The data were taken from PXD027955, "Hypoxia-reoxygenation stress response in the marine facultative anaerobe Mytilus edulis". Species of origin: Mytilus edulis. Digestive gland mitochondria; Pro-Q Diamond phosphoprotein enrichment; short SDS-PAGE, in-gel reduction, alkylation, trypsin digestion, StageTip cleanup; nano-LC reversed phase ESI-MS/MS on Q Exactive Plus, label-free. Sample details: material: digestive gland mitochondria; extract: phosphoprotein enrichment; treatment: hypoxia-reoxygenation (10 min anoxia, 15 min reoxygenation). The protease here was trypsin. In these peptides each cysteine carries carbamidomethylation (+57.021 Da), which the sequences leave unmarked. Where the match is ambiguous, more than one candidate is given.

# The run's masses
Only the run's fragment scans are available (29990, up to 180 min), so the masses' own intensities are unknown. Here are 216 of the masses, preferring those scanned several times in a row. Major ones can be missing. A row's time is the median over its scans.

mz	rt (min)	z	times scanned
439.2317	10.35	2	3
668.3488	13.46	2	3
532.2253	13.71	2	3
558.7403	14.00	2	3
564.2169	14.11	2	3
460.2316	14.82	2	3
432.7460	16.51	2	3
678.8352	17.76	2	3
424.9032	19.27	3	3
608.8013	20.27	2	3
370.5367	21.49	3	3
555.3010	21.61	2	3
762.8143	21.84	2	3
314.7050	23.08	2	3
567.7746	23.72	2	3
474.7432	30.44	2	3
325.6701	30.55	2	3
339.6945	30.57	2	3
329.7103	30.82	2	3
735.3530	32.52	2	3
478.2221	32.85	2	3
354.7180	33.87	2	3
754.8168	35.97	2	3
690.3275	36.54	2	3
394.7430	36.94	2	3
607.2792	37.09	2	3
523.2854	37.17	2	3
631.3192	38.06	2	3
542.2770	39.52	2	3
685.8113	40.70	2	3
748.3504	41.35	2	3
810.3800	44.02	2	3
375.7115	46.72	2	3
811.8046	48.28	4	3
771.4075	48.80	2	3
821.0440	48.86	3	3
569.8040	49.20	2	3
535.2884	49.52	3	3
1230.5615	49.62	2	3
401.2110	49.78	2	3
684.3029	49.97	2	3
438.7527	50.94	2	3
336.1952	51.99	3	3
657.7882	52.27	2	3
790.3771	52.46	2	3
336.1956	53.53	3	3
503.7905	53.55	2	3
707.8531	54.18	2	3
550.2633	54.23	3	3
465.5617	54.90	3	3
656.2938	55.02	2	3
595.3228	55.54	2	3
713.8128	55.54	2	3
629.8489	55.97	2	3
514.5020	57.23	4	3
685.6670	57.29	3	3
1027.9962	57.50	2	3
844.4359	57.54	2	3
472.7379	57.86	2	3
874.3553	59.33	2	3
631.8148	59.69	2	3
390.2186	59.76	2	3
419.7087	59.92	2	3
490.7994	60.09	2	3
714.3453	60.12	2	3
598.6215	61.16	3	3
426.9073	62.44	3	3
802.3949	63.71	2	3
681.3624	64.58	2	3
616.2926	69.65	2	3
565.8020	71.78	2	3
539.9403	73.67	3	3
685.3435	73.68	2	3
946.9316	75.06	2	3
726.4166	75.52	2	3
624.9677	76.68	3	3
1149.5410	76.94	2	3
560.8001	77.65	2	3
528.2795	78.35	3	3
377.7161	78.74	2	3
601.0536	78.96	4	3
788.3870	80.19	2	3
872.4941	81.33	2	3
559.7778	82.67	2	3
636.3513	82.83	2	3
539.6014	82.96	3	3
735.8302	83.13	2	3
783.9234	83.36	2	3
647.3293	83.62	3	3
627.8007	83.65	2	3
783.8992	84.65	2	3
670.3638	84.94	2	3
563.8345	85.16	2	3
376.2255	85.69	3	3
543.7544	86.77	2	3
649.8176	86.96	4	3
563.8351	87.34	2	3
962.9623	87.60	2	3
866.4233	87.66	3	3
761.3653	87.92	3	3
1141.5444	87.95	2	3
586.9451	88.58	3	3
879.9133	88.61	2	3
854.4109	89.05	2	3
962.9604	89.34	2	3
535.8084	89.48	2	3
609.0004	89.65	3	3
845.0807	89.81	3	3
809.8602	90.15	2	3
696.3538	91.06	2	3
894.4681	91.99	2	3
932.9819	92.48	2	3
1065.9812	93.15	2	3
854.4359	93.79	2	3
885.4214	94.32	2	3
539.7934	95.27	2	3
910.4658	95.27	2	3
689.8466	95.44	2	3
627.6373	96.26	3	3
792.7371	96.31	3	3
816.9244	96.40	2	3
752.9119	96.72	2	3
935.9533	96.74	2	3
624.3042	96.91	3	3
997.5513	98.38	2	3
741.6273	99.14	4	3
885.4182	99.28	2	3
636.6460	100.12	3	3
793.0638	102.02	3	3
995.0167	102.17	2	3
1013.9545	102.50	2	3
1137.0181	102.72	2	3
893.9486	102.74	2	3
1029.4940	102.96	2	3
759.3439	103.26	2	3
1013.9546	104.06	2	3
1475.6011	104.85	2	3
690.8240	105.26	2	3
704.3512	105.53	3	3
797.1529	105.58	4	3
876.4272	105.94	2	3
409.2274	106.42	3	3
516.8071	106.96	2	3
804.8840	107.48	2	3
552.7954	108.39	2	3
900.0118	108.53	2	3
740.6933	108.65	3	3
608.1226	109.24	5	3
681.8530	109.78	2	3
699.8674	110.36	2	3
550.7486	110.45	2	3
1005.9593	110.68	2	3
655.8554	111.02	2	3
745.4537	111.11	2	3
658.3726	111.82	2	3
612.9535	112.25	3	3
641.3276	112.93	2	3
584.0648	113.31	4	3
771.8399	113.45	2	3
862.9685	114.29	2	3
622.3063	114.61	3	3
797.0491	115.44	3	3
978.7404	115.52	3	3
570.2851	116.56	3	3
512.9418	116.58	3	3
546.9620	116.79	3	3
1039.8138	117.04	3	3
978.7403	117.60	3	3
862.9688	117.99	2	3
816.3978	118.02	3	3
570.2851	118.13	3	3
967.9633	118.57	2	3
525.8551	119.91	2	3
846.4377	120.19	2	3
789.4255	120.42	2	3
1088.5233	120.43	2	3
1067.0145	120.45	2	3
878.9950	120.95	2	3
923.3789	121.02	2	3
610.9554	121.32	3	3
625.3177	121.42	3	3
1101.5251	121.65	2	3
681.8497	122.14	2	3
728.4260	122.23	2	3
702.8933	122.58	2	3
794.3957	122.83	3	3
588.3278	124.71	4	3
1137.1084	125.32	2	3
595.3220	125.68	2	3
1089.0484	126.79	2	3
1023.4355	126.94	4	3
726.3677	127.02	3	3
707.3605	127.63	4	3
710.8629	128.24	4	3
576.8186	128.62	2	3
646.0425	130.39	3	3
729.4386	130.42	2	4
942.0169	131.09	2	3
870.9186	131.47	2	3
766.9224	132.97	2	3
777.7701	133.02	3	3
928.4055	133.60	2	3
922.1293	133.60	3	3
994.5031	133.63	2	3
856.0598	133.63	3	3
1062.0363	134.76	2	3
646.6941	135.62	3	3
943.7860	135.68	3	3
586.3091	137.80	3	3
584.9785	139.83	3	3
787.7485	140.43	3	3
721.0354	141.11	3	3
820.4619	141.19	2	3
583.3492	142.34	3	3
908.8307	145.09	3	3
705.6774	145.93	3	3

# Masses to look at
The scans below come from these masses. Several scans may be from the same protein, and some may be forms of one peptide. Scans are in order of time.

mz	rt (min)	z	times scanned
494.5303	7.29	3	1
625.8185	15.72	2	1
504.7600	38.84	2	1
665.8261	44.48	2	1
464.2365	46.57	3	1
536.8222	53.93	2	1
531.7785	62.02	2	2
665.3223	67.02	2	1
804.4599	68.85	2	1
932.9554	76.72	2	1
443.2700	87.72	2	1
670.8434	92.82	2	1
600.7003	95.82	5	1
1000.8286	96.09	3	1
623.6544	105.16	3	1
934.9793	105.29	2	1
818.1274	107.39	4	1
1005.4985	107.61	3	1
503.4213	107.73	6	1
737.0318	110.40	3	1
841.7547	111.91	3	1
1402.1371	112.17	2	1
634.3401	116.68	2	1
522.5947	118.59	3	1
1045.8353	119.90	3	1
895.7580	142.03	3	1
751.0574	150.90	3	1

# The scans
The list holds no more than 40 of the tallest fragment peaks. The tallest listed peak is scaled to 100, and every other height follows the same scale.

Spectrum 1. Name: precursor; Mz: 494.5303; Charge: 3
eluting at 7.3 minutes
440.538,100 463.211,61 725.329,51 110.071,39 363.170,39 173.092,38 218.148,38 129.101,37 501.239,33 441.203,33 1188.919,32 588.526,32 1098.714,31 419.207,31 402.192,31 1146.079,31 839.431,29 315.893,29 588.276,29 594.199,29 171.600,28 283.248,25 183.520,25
Fragment assignments: no assignments
Leading candidate: unidentified

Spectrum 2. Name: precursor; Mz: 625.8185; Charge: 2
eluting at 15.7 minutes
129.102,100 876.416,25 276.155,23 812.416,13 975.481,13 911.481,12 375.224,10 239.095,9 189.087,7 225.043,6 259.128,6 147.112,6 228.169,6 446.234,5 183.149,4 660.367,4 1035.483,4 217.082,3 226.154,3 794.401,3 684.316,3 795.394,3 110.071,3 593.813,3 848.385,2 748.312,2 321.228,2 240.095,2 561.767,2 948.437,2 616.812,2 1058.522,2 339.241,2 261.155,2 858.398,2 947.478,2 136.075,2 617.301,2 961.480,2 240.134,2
Fragment assignments:
y_2 276.16
y_3 375.22
y_10^2+ 561.77
b_2 226.15
b_3 339.24
b_8 876.42
b_9 975.48
y_2-NH3 259.13
y_9-CH4SO 961.48
b_3-H2O 321.23
b_8-CH4SO 812.42
b_8-H2O 858.40
b_9-CH4SO 911.48
precursor-H2O^2+ 616.81
precursor-NH3^2+ 617.30
Leading candidate: KPLM(+15.99)STSDVKE - 0.99
Protein: Immunoglobulin subtype domain-containing protein (MEDL_15729, A0A8S3QXD6)

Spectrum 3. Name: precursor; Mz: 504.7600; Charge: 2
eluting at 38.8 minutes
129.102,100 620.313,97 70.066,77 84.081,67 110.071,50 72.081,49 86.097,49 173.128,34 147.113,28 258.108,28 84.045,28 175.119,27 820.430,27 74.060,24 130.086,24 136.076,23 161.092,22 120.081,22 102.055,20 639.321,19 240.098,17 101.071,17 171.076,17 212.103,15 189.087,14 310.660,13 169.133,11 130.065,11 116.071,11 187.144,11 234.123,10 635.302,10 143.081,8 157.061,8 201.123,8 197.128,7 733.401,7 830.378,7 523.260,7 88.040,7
Fragment assignments:
y_1 175.12
y_4 523.26
y_5 620.31
y_5^2+ 310.66
y_6 733.40
y_7 820.43
b_2 189.09
b_2-H2O 171.08
b_3-H2O 258.11
a_1 74.06
a_2 161.09
int SL-CO 173.13
int SL 201.12
int PN 212.10
imm. P 70.07
imm. L/I 86.10
imm. Y 136.08
Leading candidate: TSSLPNYAR - 0.99
Protein: FERM domain-containing protein 5,FERM domain-containing protein 3 (MEDL_68845, A0A8S3VIJ2)

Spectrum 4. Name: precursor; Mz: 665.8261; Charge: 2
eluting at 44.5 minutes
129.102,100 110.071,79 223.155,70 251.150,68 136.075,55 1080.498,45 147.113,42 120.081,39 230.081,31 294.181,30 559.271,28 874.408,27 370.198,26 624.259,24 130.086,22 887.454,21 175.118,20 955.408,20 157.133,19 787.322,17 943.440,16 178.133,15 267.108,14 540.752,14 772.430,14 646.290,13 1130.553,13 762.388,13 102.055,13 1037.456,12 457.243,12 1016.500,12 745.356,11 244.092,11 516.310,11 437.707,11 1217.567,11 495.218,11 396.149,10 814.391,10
Fragment assignments:
y_1 147.11
y_2 294.18
y_3 457.24
y_6 814.39
y_7 943.44
y_8 1080.50
y_8^2+ 540.75
b_2 251.15
b_5 646.29
b_6 745.36
b_7 874.41
b_7^2+ 437.71
y_1-H2O 129.10
y_1-NH3 130.09
b_3-H2O 370.20
a_2 223.16
int HE 267.11
int HEE 396.15
int HEEV 495.22
imm. E 102.06
imm. H 110.07
imm. F 120.08
imm. Y 136.08
Leading candidate: HLHEEVEYFK - 0.99
Protein: a variant or close relative of Heavy metal-binding protein HIP (P83425)

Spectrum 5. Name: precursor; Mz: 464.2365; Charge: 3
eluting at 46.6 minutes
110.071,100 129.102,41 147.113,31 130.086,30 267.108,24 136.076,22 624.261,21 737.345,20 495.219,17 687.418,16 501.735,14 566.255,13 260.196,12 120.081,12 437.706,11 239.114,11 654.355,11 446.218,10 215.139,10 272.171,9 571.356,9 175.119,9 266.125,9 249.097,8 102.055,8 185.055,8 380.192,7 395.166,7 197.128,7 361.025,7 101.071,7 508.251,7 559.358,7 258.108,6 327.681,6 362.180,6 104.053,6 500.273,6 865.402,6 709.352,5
Fragment assignments:
y_1 147.11
y_2 260.20
y_5 654.36
y_5^2+ 327.68
b_2 267.11
b_3 380.19
b_4 495.22
b_5 624.26
b_6 737.35
b_7^2+ 437.71
b_8^2+ 501.74
b_9^2+ 566.26
y_1-H2O 129.10
y_1-NH3 130.09
y_4-NH3 500.27
b_2-H2O 249.10
b_3-H2O 362.18
a_2 239.11
a_6 709.35
int QE 258.11
int HQ 266.13
int HQE 395.17
int ELHQ 508.25
imm. Q 101.07
imm. E 102.06
imm. H 110.07
Leading candidate: HEIDELHQEIK - 0.99
Protein: a variant or close relative of Heavy metal-binding protein HIP (P83425)

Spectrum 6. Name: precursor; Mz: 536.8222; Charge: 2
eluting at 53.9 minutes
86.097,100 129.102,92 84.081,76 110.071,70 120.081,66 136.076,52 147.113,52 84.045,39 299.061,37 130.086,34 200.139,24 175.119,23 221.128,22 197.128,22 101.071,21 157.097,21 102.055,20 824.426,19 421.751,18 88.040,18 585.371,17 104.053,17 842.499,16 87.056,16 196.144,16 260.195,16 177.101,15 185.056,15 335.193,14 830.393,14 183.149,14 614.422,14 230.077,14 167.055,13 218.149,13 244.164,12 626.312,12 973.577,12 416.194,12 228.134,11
Fragment assignments:
y_1 147.11
y_2 218.15
y_6 614.42
y_10 973.58
b_2 157.10
y_1-NH3 130.09
y_2-H2O 200.14
b_7-NH3 626.31
a_2 129.10
imm. Q-NH3 84.05
imm. K-NH3 84.08
imm. L/I 86.10
imm. Q 101.07
Leading candidate: VGSSQLALVAK - 0.99
Protein: Translation initiation factor eIF2B subunit delta (MEDL_36418, A0A8S3SQD3)

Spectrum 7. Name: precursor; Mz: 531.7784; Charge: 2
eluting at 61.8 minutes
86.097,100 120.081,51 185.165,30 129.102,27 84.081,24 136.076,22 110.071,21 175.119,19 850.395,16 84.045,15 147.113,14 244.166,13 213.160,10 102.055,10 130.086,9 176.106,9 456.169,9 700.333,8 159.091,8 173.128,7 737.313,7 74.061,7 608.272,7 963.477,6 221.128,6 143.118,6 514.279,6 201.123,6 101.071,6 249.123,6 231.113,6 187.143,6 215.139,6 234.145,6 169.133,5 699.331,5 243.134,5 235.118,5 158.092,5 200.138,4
Fragment assignments:
y_1 147.11
y_2 234.15
y_5 608.27
y_6 737.31
y_7 850.40
y_8 963.48
b_2 213.16
y_1-H2O 129.10
y_1-NH3 130.09
a_2 185.17
imm. E-H2O 84.05
imm. K-NH3 84.08
imm. L/I 86.10
imm. E 102.06
Leading candidate: VLLENMESK - 0.99
Protein: Ubiquitin carboxyl-terminal hydrolase (MEDL_51598, A0A8S3U628)

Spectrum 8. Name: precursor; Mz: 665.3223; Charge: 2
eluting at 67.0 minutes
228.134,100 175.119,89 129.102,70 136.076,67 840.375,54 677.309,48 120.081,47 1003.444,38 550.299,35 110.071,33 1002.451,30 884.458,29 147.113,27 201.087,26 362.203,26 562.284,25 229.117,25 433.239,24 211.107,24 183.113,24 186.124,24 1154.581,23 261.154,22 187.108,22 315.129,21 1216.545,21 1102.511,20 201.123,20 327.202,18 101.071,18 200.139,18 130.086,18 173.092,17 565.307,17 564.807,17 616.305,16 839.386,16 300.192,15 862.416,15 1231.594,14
Fragment assignments: no assignments
Leading candidate: not identified

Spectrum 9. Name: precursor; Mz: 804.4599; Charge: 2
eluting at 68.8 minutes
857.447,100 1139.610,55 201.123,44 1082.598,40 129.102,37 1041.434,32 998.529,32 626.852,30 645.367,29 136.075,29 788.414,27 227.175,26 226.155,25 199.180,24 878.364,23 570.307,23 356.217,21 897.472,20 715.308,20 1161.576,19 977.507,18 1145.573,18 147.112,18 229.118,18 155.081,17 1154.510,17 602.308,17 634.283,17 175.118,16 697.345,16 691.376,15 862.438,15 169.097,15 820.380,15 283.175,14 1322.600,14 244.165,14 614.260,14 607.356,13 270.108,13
Fragment assignments:
y_1 175.12
y_6 645.37
y_8 857.45
y_10 1082.60
y_11 1139.61
y_11^2+ 570.31
y_12^2+ 626.85
y_13^2+ 691.38
b_2 227.18
b_3 356.22
a_2 199.18
int GPK 283.18
Leading candidate: LLELGPKPDVAAQTR - 0.99
Protein: Coatomer subunit alpha (MEDL_38556, A0A8S3T263)

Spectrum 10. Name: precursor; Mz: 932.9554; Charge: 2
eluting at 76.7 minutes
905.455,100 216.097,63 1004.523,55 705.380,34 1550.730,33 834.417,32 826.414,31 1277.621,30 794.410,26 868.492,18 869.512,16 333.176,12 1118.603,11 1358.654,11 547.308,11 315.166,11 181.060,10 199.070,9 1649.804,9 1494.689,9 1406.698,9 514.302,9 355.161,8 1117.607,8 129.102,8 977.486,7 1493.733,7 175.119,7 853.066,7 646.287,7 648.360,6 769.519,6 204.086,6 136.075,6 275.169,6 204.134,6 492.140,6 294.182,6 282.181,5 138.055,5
Fragment assignments:
y_3 333.18
y_5 547.31
y_6 648.36
y_7 705.38
y_8 834.42
y_9 905.46
y_10 1004.52
y_11 1117.61
y_15 1550.73
y_16 1649.80
b_2 216.10
b_3 315.17
y_1-H2O 129.10
b_2-NH3 199.07
b_4-NH3 355.16
Leading candidate: SQVGSECLVAEGTTLGEK - 0.99
Protein: Translation initiation factor eIF2B subunit gamma (MEDL_18594, A0A8S3R8L8)

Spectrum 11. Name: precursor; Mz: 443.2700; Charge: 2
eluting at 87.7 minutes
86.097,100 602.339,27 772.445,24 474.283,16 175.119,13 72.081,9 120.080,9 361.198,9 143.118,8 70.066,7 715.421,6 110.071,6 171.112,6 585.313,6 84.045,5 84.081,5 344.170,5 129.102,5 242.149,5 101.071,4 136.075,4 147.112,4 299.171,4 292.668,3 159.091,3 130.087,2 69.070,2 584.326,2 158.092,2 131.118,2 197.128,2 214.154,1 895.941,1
Fragment assignments:
y_1 175.12
y_2 361.20
y_3 474.28
y_4 602.34
y_5 715.42
y_6 772.45
b_2 171.11
y_1-NH3 158.09
y_2-NH3 344.17
y_4-H2O 584.33
y_4-NH3 585.31
a_2 143.12
int IQ-CO 214.15
int IQ 242.15
int GIQ 299.17
imm. Q-NH3 84.05
imm. L/I 86.10
imm. Q 101.07
imm. W 159.09
Leading candidate: LGIQIWR - 0.99
Protein: GSN (MEDL_30727, A0A8S3SFA1)

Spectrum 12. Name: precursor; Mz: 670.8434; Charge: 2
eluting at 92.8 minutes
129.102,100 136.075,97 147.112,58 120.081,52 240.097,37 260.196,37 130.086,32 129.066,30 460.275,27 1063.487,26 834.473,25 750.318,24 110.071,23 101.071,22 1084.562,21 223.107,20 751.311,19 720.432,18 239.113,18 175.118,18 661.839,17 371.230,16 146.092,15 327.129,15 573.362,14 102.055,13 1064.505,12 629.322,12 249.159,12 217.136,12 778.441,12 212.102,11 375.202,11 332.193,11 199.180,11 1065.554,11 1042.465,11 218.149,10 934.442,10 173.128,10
Fragment assignments:
y_1 147.11
y_2 260.20
y_4 460.28
y_5 573.36
y_6 720.43
y_7 834.47
y_9 1084.56
y_1-H2O 129.10
y_1-NH3 130.09
y_3-H2O 371.23
b_2-H2O 239.11
b_2-NH3 240.10
b_3-NH3 327.13
b_6-H2O 750.32
b_6-NH3 751.31
b_8-H2O 934.44
b_9-H2O 1063.49
a_1 101.07
precursor-H2O^2+ 661.84
int NFL 375.20
imm. E 102.06
imm. F 120.08
imm. Y 136.08
Leading candidate: QQSYNFLAEIK - 0.99
Protein: Vesicle-associated membrane protein 7 (MEDL_2442, A0A8S3PT60)

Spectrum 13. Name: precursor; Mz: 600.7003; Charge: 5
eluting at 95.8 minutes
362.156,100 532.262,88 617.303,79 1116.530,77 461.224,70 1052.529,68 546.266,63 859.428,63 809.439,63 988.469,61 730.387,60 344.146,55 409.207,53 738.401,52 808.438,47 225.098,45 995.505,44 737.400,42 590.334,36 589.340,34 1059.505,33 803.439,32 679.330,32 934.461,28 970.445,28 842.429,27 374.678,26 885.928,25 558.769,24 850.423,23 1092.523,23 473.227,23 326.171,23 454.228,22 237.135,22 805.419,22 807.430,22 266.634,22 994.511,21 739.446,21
Fragment assignments:
y_3 409.21
y_4 546.27
y_5 617.30
y_6 730.39
y_7 859.43
y_8 988.47
y_9 1059.51
y_10 1116.53
y_10^2+ 558.77
b_2 225.10
b_3 362.16
b_4 461.22
b_5 532.26
b_5^2+ 266.63
b_6 679.33
b_16^2+ 885.93
b_3-H2O 344.15
b_7-H2O^2+ 374.68
int HV 237.14
int PIEN 454.23
Leading candidate: SHHVAFSAELTHPIENLGAEEIAHFDK - 0.99
Protein: Heavy metal-binding protein HIP (P83425)

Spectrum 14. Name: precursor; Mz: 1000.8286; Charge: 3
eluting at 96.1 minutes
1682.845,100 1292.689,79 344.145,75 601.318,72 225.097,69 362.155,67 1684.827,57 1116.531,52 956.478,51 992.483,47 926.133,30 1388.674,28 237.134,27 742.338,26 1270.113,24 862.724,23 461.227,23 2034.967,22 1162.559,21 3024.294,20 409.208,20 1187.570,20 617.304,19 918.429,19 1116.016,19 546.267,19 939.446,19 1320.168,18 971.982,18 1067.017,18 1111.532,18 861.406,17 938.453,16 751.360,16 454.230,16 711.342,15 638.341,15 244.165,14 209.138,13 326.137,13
Fragment assignments:
y_3 409.21
y_4 546.27
y_5 617.30
y_10 1116.53
y_15 1682.85
y_23^2+ 1270.11
b_2 225.10
b_3 362.16
b_4 461.23
b_3-H2O 344.15
b_11-H2O 1162.56
int PIEN 454.23
Leading candidate: SHHVAFSAELTHPIENLGAEEIAHFDK with an M+1 precursor - 0.90
Protein: Heavy metal-binding protein HIP (P83425)

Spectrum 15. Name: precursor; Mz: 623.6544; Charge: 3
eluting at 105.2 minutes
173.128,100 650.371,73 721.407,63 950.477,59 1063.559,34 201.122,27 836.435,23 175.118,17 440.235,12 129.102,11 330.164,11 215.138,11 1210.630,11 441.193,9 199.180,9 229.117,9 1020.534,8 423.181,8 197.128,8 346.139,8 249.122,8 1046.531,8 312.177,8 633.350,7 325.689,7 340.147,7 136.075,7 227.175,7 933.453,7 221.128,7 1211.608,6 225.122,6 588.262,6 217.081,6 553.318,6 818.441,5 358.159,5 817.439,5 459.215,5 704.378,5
Fragment assignments:
y_1 175.12
y_2 312.18
y_3 440.24
y_4 553.32
y_5 650.37
y_5^2+ 325.69
y_6 721.41
y_7 836.44
y_8 950.48
y_9 1063.56
y_10 1210.63
b_2 201.12
b_3 330.16
y_5-NH3 633.35
y_6-NH3 704.38
y_8-NH3 933.45
y_9-NH3 1046.53
a_2 173.13
int DT 217.08
int TF-CO 221.13
int VE 229.12
int TF 249.12
int ELD-H2O 340.15
int ELD 358.16
Leading candidate: TVELDTFLNDAPIQHR - 0.99
Protein: GSN (MEDL_30727, A0A8S3SFA1)

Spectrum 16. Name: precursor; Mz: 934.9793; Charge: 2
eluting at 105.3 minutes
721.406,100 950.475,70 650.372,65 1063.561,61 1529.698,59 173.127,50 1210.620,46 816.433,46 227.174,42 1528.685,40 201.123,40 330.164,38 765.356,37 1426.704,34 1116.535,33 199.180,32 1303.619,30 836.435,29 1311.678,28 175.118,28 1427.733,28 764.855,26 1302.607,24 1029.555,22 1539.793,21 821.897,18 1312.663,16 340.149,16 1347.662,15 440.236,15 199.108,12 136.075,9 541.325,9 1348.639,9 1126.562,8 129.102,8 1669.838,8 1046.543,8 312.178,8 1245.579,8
The same neutral mass as scan 15, at another charge and at about the same time. Shared peaks include scan 15's y_2, y_3, y_5, y_6, y_7, y_8, y_9 and y_10.
Fragment assignments:
y_1 175.12
y_2 312.18
y_3 440.24
y_5 650.37
y_6 721.41
y_7 836.44
y_8 950.48
y_9 1063.56
y_10 1210.62
y_11 1311.68
y_12 1426.70
y_13 1539.79
b_2 201.12
b_3 330.16
y_9-NH3 1046.54
a_2 173.13
Leading candidate: TVELDTFLNDAPIQHR - 0.99
Protein: GSN (MEDL_30727, A0A8S3SFA1)

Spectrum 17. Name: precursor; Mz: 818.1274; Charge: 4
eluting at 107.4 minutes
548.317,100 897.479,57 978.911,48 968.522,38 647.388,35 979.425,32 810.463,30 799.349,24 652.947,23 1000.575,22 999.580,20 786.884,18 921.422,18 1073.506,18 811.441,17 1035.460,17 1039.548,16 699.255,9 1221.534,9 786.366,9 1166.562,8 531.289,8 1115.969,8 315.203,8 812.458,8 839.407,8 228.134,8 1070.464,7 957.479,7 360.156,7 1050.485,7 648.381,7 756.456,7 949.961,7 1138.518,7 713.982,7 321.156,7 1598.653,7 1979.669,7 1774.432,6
Fragment assignments:
y_4 548.32
y_5 647.39
y_6 810.46
y_7 897.48
y_8 968.52
y_9 1039.55
b_6 699.26
b_13^2+ 799.35
b_15^2+ 921.42
b_16^2+ 978.91
b_16^3+ 652.95
b_17^2+ 1035.46
y_2-NH3 321.16
y_4-NH3 531.29
b_21-NH3^2+ 1221.53
int PFD 360.16
Leading candidate: STDEHELKYDQHNPFDICAASYVPIYR with an M+1 precursor - 0.70; or STDEHELKYDQHN(+0.98)PFDICAASYVPIYR - 0.15; or something unlisted - 0.15
Protein: Coatomer subunit alpha (MEDL_38556, A0A8S3T263)

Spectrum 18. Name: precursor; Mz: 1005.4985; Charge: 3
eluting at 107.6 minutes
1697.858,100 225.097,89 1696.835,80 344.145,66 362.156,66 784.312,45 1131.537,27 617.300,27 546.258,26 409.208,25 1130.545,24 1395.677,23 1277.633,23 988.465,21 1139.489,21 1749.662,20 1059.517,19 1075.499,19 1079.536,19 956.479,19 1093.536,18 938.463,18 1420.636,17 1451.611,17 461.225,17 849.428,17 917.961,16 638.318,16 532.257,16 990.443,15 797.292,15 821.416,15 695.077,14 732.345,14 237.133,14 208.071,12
Fragment assignments:
y_3 409.21
y_4 546.26
y_5 617.30
y_8 988.47
y_9 1059.52
y_10 1130.55
y_15 1697.86
y_15^2+ 849.43
y_16^2+ 917.96
y_23^2+ 1277.63
y_25^2+ 1395.68
b_2 225.10
b_3 362.16
b_4 461.23
b_5 532.26
b_10 1079.54
b_3-H2O 344.15
int HV 237.13
Leading candidate: SHHVAFSAELTHPIEN(+0.98)IAAEEIAHFDK - 0.70; or SHHVAFSAELTHPIENIAAEEIAHFDK with an M+1 precursor - 0.20
Protein: a variant or close relative of Heavy metal-binding protein HIP (P83425)

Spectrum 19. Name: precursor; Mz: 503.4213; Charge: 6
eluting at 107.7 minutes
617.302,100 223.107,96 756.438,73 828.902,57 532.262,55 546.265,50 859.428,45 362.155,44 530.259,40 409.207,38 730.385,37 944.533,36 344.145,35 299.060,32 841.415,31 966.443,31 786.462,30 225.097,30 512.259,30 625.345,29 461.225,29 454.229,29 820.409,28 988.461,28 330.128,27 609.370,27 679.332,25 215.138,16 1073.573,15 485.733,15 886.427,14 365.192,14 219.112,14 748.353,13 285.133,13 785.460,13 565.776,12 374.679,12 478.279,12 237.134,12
Fragment assignments:
y_3 409.21
y_4 546.27
y_5 617.30
y_6 730.39
y_7 859.43
y_8 988.46
y_9^2+ 530.26
y_10^2+ 565.78
b_2 225.10
b_3 362.16
b_4 461.23
b_5 532.26
b_6 679.33
b_9 966.44
b_15^2+ 828.90
y_7-H2O 841.42
y_8-H2O^2+ 485.73
b_3-H2O 344.15
b_7-H2O 748.35
b_7-H2O^2+ 374.68
int LT 215.14
int AF 219.11
int HV 237.13
int HF 285.13
int AEE 330.13
int PIEN 454.23
Leading candidate: SHHVAFSAELTHPIENIAAEEIAHFDK with an M+2 precursor - 0.90; or SHHVAFSAELTHPIEN(+0.98)IAAEEIAHFDK with an M+1 precursor - 0.10
Protein: a variant or close relative of Heavy metal-binding protein HIP (P83425)

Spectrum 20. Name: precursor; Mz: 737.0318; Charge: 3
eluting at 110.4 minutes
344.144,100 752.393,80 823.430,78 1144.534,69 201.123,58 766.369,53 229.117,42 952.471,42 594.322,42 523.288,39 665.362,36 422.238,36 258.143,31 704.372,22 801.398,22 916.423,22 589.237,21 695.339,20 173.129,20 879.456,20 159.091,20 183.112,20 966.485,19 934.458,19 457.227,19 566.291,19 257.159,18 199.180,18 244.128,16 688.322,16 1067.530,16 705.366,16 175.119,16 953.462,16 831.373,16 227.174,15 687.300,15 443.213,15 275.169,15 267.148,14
Fragment assignments:
y_2 275.17
y_3 422.24
y_4 523.29
y_5 594.32
y_6 665.36
y_7 752.39
y_8 823.43
y_9 952.47
b_2 229.12
b_3 344.14
b_4 457.23
b_10 1144.53
y_2-H2O 257.16
y_2-NH3 258.14
y_9-H2O 934.46
a_2 201.12
int DK 244.13
int DDLV 443.21
Leading candidate: LDDLVDKTEDLEASAATFQK - 0.99
Protein: Vesicle-associated membrane protein 7 (MEDL_2442, A0A8S3PT60)

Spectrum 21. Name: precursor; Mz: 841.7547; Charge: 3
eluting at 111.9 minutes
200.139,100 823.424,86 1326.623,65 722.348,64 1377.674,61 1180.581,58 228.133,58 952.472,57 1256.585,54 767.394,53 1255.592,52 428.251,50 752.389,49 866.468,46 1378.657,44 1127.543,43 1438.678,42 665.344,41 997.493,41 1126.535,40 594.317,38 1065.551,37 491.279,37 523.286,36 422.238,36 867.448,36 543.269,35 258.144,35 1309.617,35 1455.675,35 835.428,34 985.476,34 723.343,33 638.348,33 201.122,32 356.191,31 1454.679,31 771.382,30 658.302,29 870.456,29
Compared with scan 20, this peptide measures about 314.17 Da heavier. Shared peaks include scan 20's y_3, y_4, y_5, y_7, y_8 and y_9. Moved by the same mass: that scan's b_3 to 658.30 (b_6 here), b_4 to 771.38 (b_7 here).
Fragment assignments:
y_3 422.24
y_4 523.29
y_5 594.32
y_7 752.39
y_8 823.42
y_9 952.47
y_10 1065.55
y_11 1180.58
y_12 1309.62
b_4 428.25
b_5 543.27
b_6 658.30
b_7 771.38
b_8 870.46
b_9 985.48
y_2-NH3 258.14
b_12-NH3 1326.62
Leading candidate: GEKLDDLVDKTEDLEASAATFQK - 0.99
Protein: Vesicle-associated membrane protein 7 (MEDL_2442, A0A8S3PT60)
Likely also present: NIQAEEMVEFSSGLK, charge 2, m/z 841.41; its peaks: b_2 228.13, b_3 356.19, y_5 491.28, y_6 638.35, y_7 767.39, y_9 997.49, y_10 1126.54, y_13 1454.68

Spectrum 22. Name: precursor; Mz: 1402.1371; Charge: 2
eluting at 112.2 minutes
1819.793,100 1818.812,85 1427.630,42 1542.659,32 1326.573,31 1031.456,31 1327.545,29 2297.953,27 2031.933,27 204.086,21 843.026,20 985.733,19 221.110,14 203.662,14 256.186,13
Fragment assignments:
y_11 1326.57
y_12 1427.63
y_13 1542.66
y_15 1818.81
Leading candidate: AQVDPTCLVYLDTPAQTYSTNECR with an M+1 precursor - 0.55; or something unlisted - 0.45
Protein: C2 domain-containing protein (MEDL_63189, A0A8S3V1I7), if the peptide is right

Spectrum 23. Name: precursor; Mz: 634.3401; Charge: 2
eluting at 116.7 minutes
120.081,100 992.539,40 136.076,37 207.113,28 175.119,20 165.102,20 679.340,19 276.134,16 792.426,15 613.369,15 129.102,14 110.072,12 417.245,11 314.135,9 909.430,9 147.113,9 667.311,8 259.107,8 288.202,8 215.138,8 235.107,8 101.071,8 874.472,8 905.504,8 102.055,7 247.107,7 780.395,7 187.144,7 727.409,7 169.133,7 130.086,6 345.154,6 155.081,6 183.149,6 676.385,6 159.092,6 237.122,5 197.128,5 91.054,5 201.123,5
Fragment assignments:
y_1 175.12
y_3 417.25
y_5 679.34
y_6 792.43
y_7 905.50
y_8 992.54
b_2 276.13
b_2-NH3 259.11
b_3-H2O 345.15
int SL 201.12
imm. Q 101.07
imm. E 102.06
imm. F 120.08
Leading candidate: FQSLIFDLER - 0.99
Protein: DAAM (MEDL_20191, A0A8S3RG18)

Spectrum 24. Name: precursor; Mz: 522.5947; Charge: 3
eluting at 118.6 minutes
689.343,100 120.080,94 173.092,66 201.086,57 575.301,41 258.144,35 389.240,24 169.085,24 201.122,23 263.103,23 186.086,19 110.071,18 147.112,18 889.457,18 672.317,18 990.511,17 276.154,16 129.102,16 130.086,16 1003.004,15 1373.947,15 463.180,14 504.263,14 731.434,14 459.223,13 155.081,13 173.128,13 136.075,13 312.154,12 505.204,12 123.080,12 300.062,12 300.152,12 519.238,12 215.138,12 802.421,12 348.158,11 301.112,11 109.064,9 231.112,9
Fragment assignments:
y_1 147.11
y_2 276.15
y_3 389.24
y_4 504.26
y_5 575.30
y_6 689.34
y_7 802.42
y_8 889.46
y_9 990.51
b_2 201.09
b_3 348.16
b_4 463.18
y_1-H2O 129.10
y_1-NH3 130.09
y_2-H2O 258.14
y_6-NH3 672.32
a_2 173.09
int SL-CO 173.13
int NA 186.09
int SL 201.12
int LT 215.14
int FD 263.10
int ADL 300.15
int NAD 301.11
imm. F 120.08
Leading candidate: AEFDLTSLNADLEK - 0.99
Protein: Heavy metal-binding protein HIP (P83425)

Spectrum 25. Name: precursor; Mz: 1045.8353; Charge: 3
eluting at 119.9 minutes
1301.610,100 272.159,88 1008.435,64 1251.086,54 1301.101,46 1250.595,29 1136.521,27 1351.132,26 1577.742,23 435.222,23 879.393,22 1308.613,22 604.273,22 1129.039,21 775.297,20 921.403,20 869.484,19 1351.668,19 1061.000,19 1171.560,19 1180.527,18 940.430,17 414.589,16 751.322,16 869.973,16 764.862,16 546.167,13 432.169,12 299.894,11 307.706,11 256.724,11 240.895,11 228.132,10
Fragment assignments:
y_5 604.27
y_6 751.32
y_7 879.39
y_8 1008.44
y_9 1136.52
y_13 1577.74
y_18^2+ 1061.00
y_22^2+ 1251.09
y_23^2+ 1301.61
y_24^2+ 1351.13
b_3 272.16
b_4 435.22
b_21^2+ 1129.04
Leading candidate: SLAYVTAATHGLN(+0.98)EEAEQLKEQFGENER - 0.65; or something unlisted - 0.35
Protein: Coatomer subunit alpha (MEDL_38556, A0A8S3T263), if the peptide is right

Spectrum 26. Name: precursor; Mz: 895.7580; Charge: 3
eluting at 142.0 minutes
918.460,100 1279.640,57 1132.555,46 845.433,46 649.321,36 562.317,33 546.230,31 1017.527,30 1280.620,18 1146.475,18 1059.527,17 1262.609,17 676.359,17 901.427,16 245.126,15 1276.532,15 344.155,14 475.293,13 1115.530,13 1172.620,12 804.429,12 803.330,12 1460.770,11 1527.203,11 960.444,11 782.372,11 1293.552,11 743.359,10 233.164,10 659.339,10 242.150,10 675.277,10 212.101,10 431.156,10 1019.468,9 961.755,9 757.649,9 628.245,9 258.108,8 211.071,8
Fragment assignments:
y_5 562.32
y_6 676.36
y_7 804.43
y_8 918.46
y_9 1017.53
y_10 1132.56
b_4 344.16
b_10 1146.48
b_11 1293.55
y_6-NH3 659.34
y_8-NH3 901.43
y_10-NH3 1115.53
y_11-NH3 1262.61
b_3-H2O 212.10
b_11-NH3 1276.53
int QL 242.15
int PF 245.13
int EQ 258.11
int WDE 431.16
int PFWD 546.23
int PFWDE 675.28
int PFWDEQ 803.33
Leading candidate: GTANPFWDEQFLFDVNQNSSQLK - 0.99
Protein: C2 domain-containing protein (MEDL_63189, A0A8S3V1I7)

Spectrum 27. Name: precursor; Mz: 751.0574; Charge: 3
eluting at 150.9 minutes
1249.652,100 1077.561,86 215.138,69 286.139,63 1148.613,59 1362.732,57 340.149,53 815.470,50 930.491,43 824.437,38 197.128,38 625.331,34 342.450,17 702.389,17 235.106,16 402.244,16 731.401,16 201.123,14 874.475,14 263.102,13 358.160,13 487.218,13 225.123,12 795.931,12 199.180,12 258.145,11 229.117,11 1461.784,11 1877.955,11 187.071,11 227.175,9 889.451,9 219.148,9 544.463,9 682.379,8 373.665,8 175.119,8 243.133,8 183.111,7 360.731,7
Fragment assignments:
y_1 175.12
y_3 402.24
y_6 702.39
y_7 815.47
y_8 930.49
y_9 1077.56
y_10 1148.61
y_11 1249.65
y_11^2+ 625.33
y_12 1362.73
y_13 1461.78
y_13^2+ 731.40
y_14^2+ 795.93
y_15^2+ 824.44
b_2 243.13
b_3 358.16
b_2-H2O 225.12
b_3-H2O 340.15
b_4-H2O 487.22
a_2 215.14
int GE 187.07
int LD-CO 201.12
int LD 229.12
int DF-CO 235.11
int DF 263.10
int VGE 286.14
Leading candidate: ELDFVGEVITAFDLGKDQVR - 0.99
Protein: COL6A (MEDL_55985, A0A8S3UND7)

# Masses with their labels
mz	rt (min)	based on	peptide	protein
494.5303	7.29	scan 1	unlabelled	-
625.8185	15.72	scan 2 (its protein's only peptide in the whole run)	KPLM(+15.99)STSDVKE	Immunoglobulin subtype domain-containing protein (A0A8S3QXD6) (rests on one peptide)
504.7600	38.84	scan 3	TSSLPNYAR	FERM domain-containing protein 5,FERM domain-containing protein 3 (A0A8S3VIJ2)
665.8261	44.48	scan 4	HLHEEVEYFK	a variant or close relative of Heavy metal-binding protein HIP (P83425)
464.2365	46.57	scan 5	HEIDELHQEIK	a variant or close relative of Heavy metal-binding protein HIP (P83425)
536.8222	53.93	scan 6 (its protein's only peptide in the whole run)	VGSSQLALVAK	Translation initiation factor eIF2B subunit delta (A0A8S3SQD3) (rests on one peptide)
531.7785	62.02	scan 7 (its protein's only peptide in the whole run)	VLLENMESK	Ubiquitin carboxyl-terminal hydrolase (A0A8S3U628) (rests on one peptide)
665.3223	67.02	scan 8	unlabelled	-
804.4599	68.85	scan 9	LLELGPKPDVAAQTR	Coatomer subunit alpha (A0A8S3T263)
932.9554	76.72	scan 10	SQVGSECLVAEGTTLGEK	Translation initiation factor eIF2B subunit gamma (A0A8S3R8L8)
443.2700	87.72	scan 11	LGIQIWR	GSN (A0A8S3SFA1)
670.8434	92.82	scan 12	QQSYNFLAEIK	Vesicle-associated membrane protein 7 (A0A8S3PT60)
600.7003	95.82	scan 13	SHHVAFSAELTHPIENLGAEEIAHFDK	Heavy metal-binding protein HIP (P83425)
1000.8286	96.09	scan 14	SHHVAFSAELTHPIENLGAEEIAHFDK with an M+1 precursor	Heavy metal-binding protein HIP (P83425)
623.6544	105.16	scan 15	TVELDTFLNDAPIQHR	GSN (A0A8S3SFA1)
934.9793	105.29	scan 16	TVELDTFLNDAPIQHR	GSN (A0A8S3SFA1)
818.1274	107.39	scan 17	STDEHELKYDQHNPFDICAASYVPIYR with an M+1 precursor (modification uncertain)	Coatomer subunit alpha (A0A8S3T263)
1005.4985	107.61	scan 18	SHHVAFSAELTHPIEN(+0.98)IAAEEIAHFDK (uncertain)	a variant or close relative of Heavy metal-binding protein HIP (P83425)
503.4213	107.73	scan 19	SHHVAFSAELTHPIENIAAEEIAHFDK with an M+2 precursor	a variant or close relative of Heavy metal-binding protein HIP (P83425)
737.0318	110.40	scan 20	LDDLVDKTEDLEASAATFQK	Vesicle-associated membrane protein 7 (A0A8S3PT60)
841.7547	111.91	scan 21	GEKLDDLVDKTEDLEASAATFQK	Vesicle-associated membrane protein 7 (A0A8S3PT60)
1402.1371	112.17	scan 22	AQVDPTCLVYLDTPAQTYSTNECR with an M+1 precursor (uncertain)	C2 domain-containing protein (A0A8S3V1I7), if the peptide is right
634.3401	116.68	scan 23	FQSLIFDLER	DAAM (A0A8S3RG18)
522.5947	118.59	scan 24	AEFDLTSLNADLEK	Heavy metal-binding protein HIP (P83425)
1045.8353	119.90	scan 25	SLAYVTAATHGLN(+0.98)EEAEQLKEQFGENER (uncertain)	Coatomer subunit alpha (A0A8S3T263), if the peptide is right
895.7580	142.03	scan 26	GTANPFWDEQFLFDVNQNSSQLK	C2 domain-containing protein (A0A8S3V1I7)
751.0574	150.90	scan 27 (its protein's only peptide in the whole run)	ELDFVGEVITAFDLGKDQVR	COL6A (A0A8S3UND7) (rests on one peptide)

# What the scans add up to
- Scans 4, 5, 13, 14, 18, 19 and 24: 5 peptides of Heavy metal-binding protein HIP (P83425) or of its close relatives.
- Scans 9 and 17: 2 peptides of Coatomer subunit alpha (MEDL_38556, A0A8S3T263). These scans cover residues 1129-1143 and 1153-1179 of its 1225 residues. Scan 25 may belong here too.
- Scans 11, 15 and 16: 2 peptides of GSN (MEDL_30727, A0A8S3SFA1). These scans cover residues 109-115 and 176-191 of its 416 residues.
- Scans 12, 20 and 21: 3 peptides of Vesicle-associated membrane protein 7 (MEDL_2442, A0A8S3PT60). These scans cover residues 43-53 and 119-141 of its 203 residues.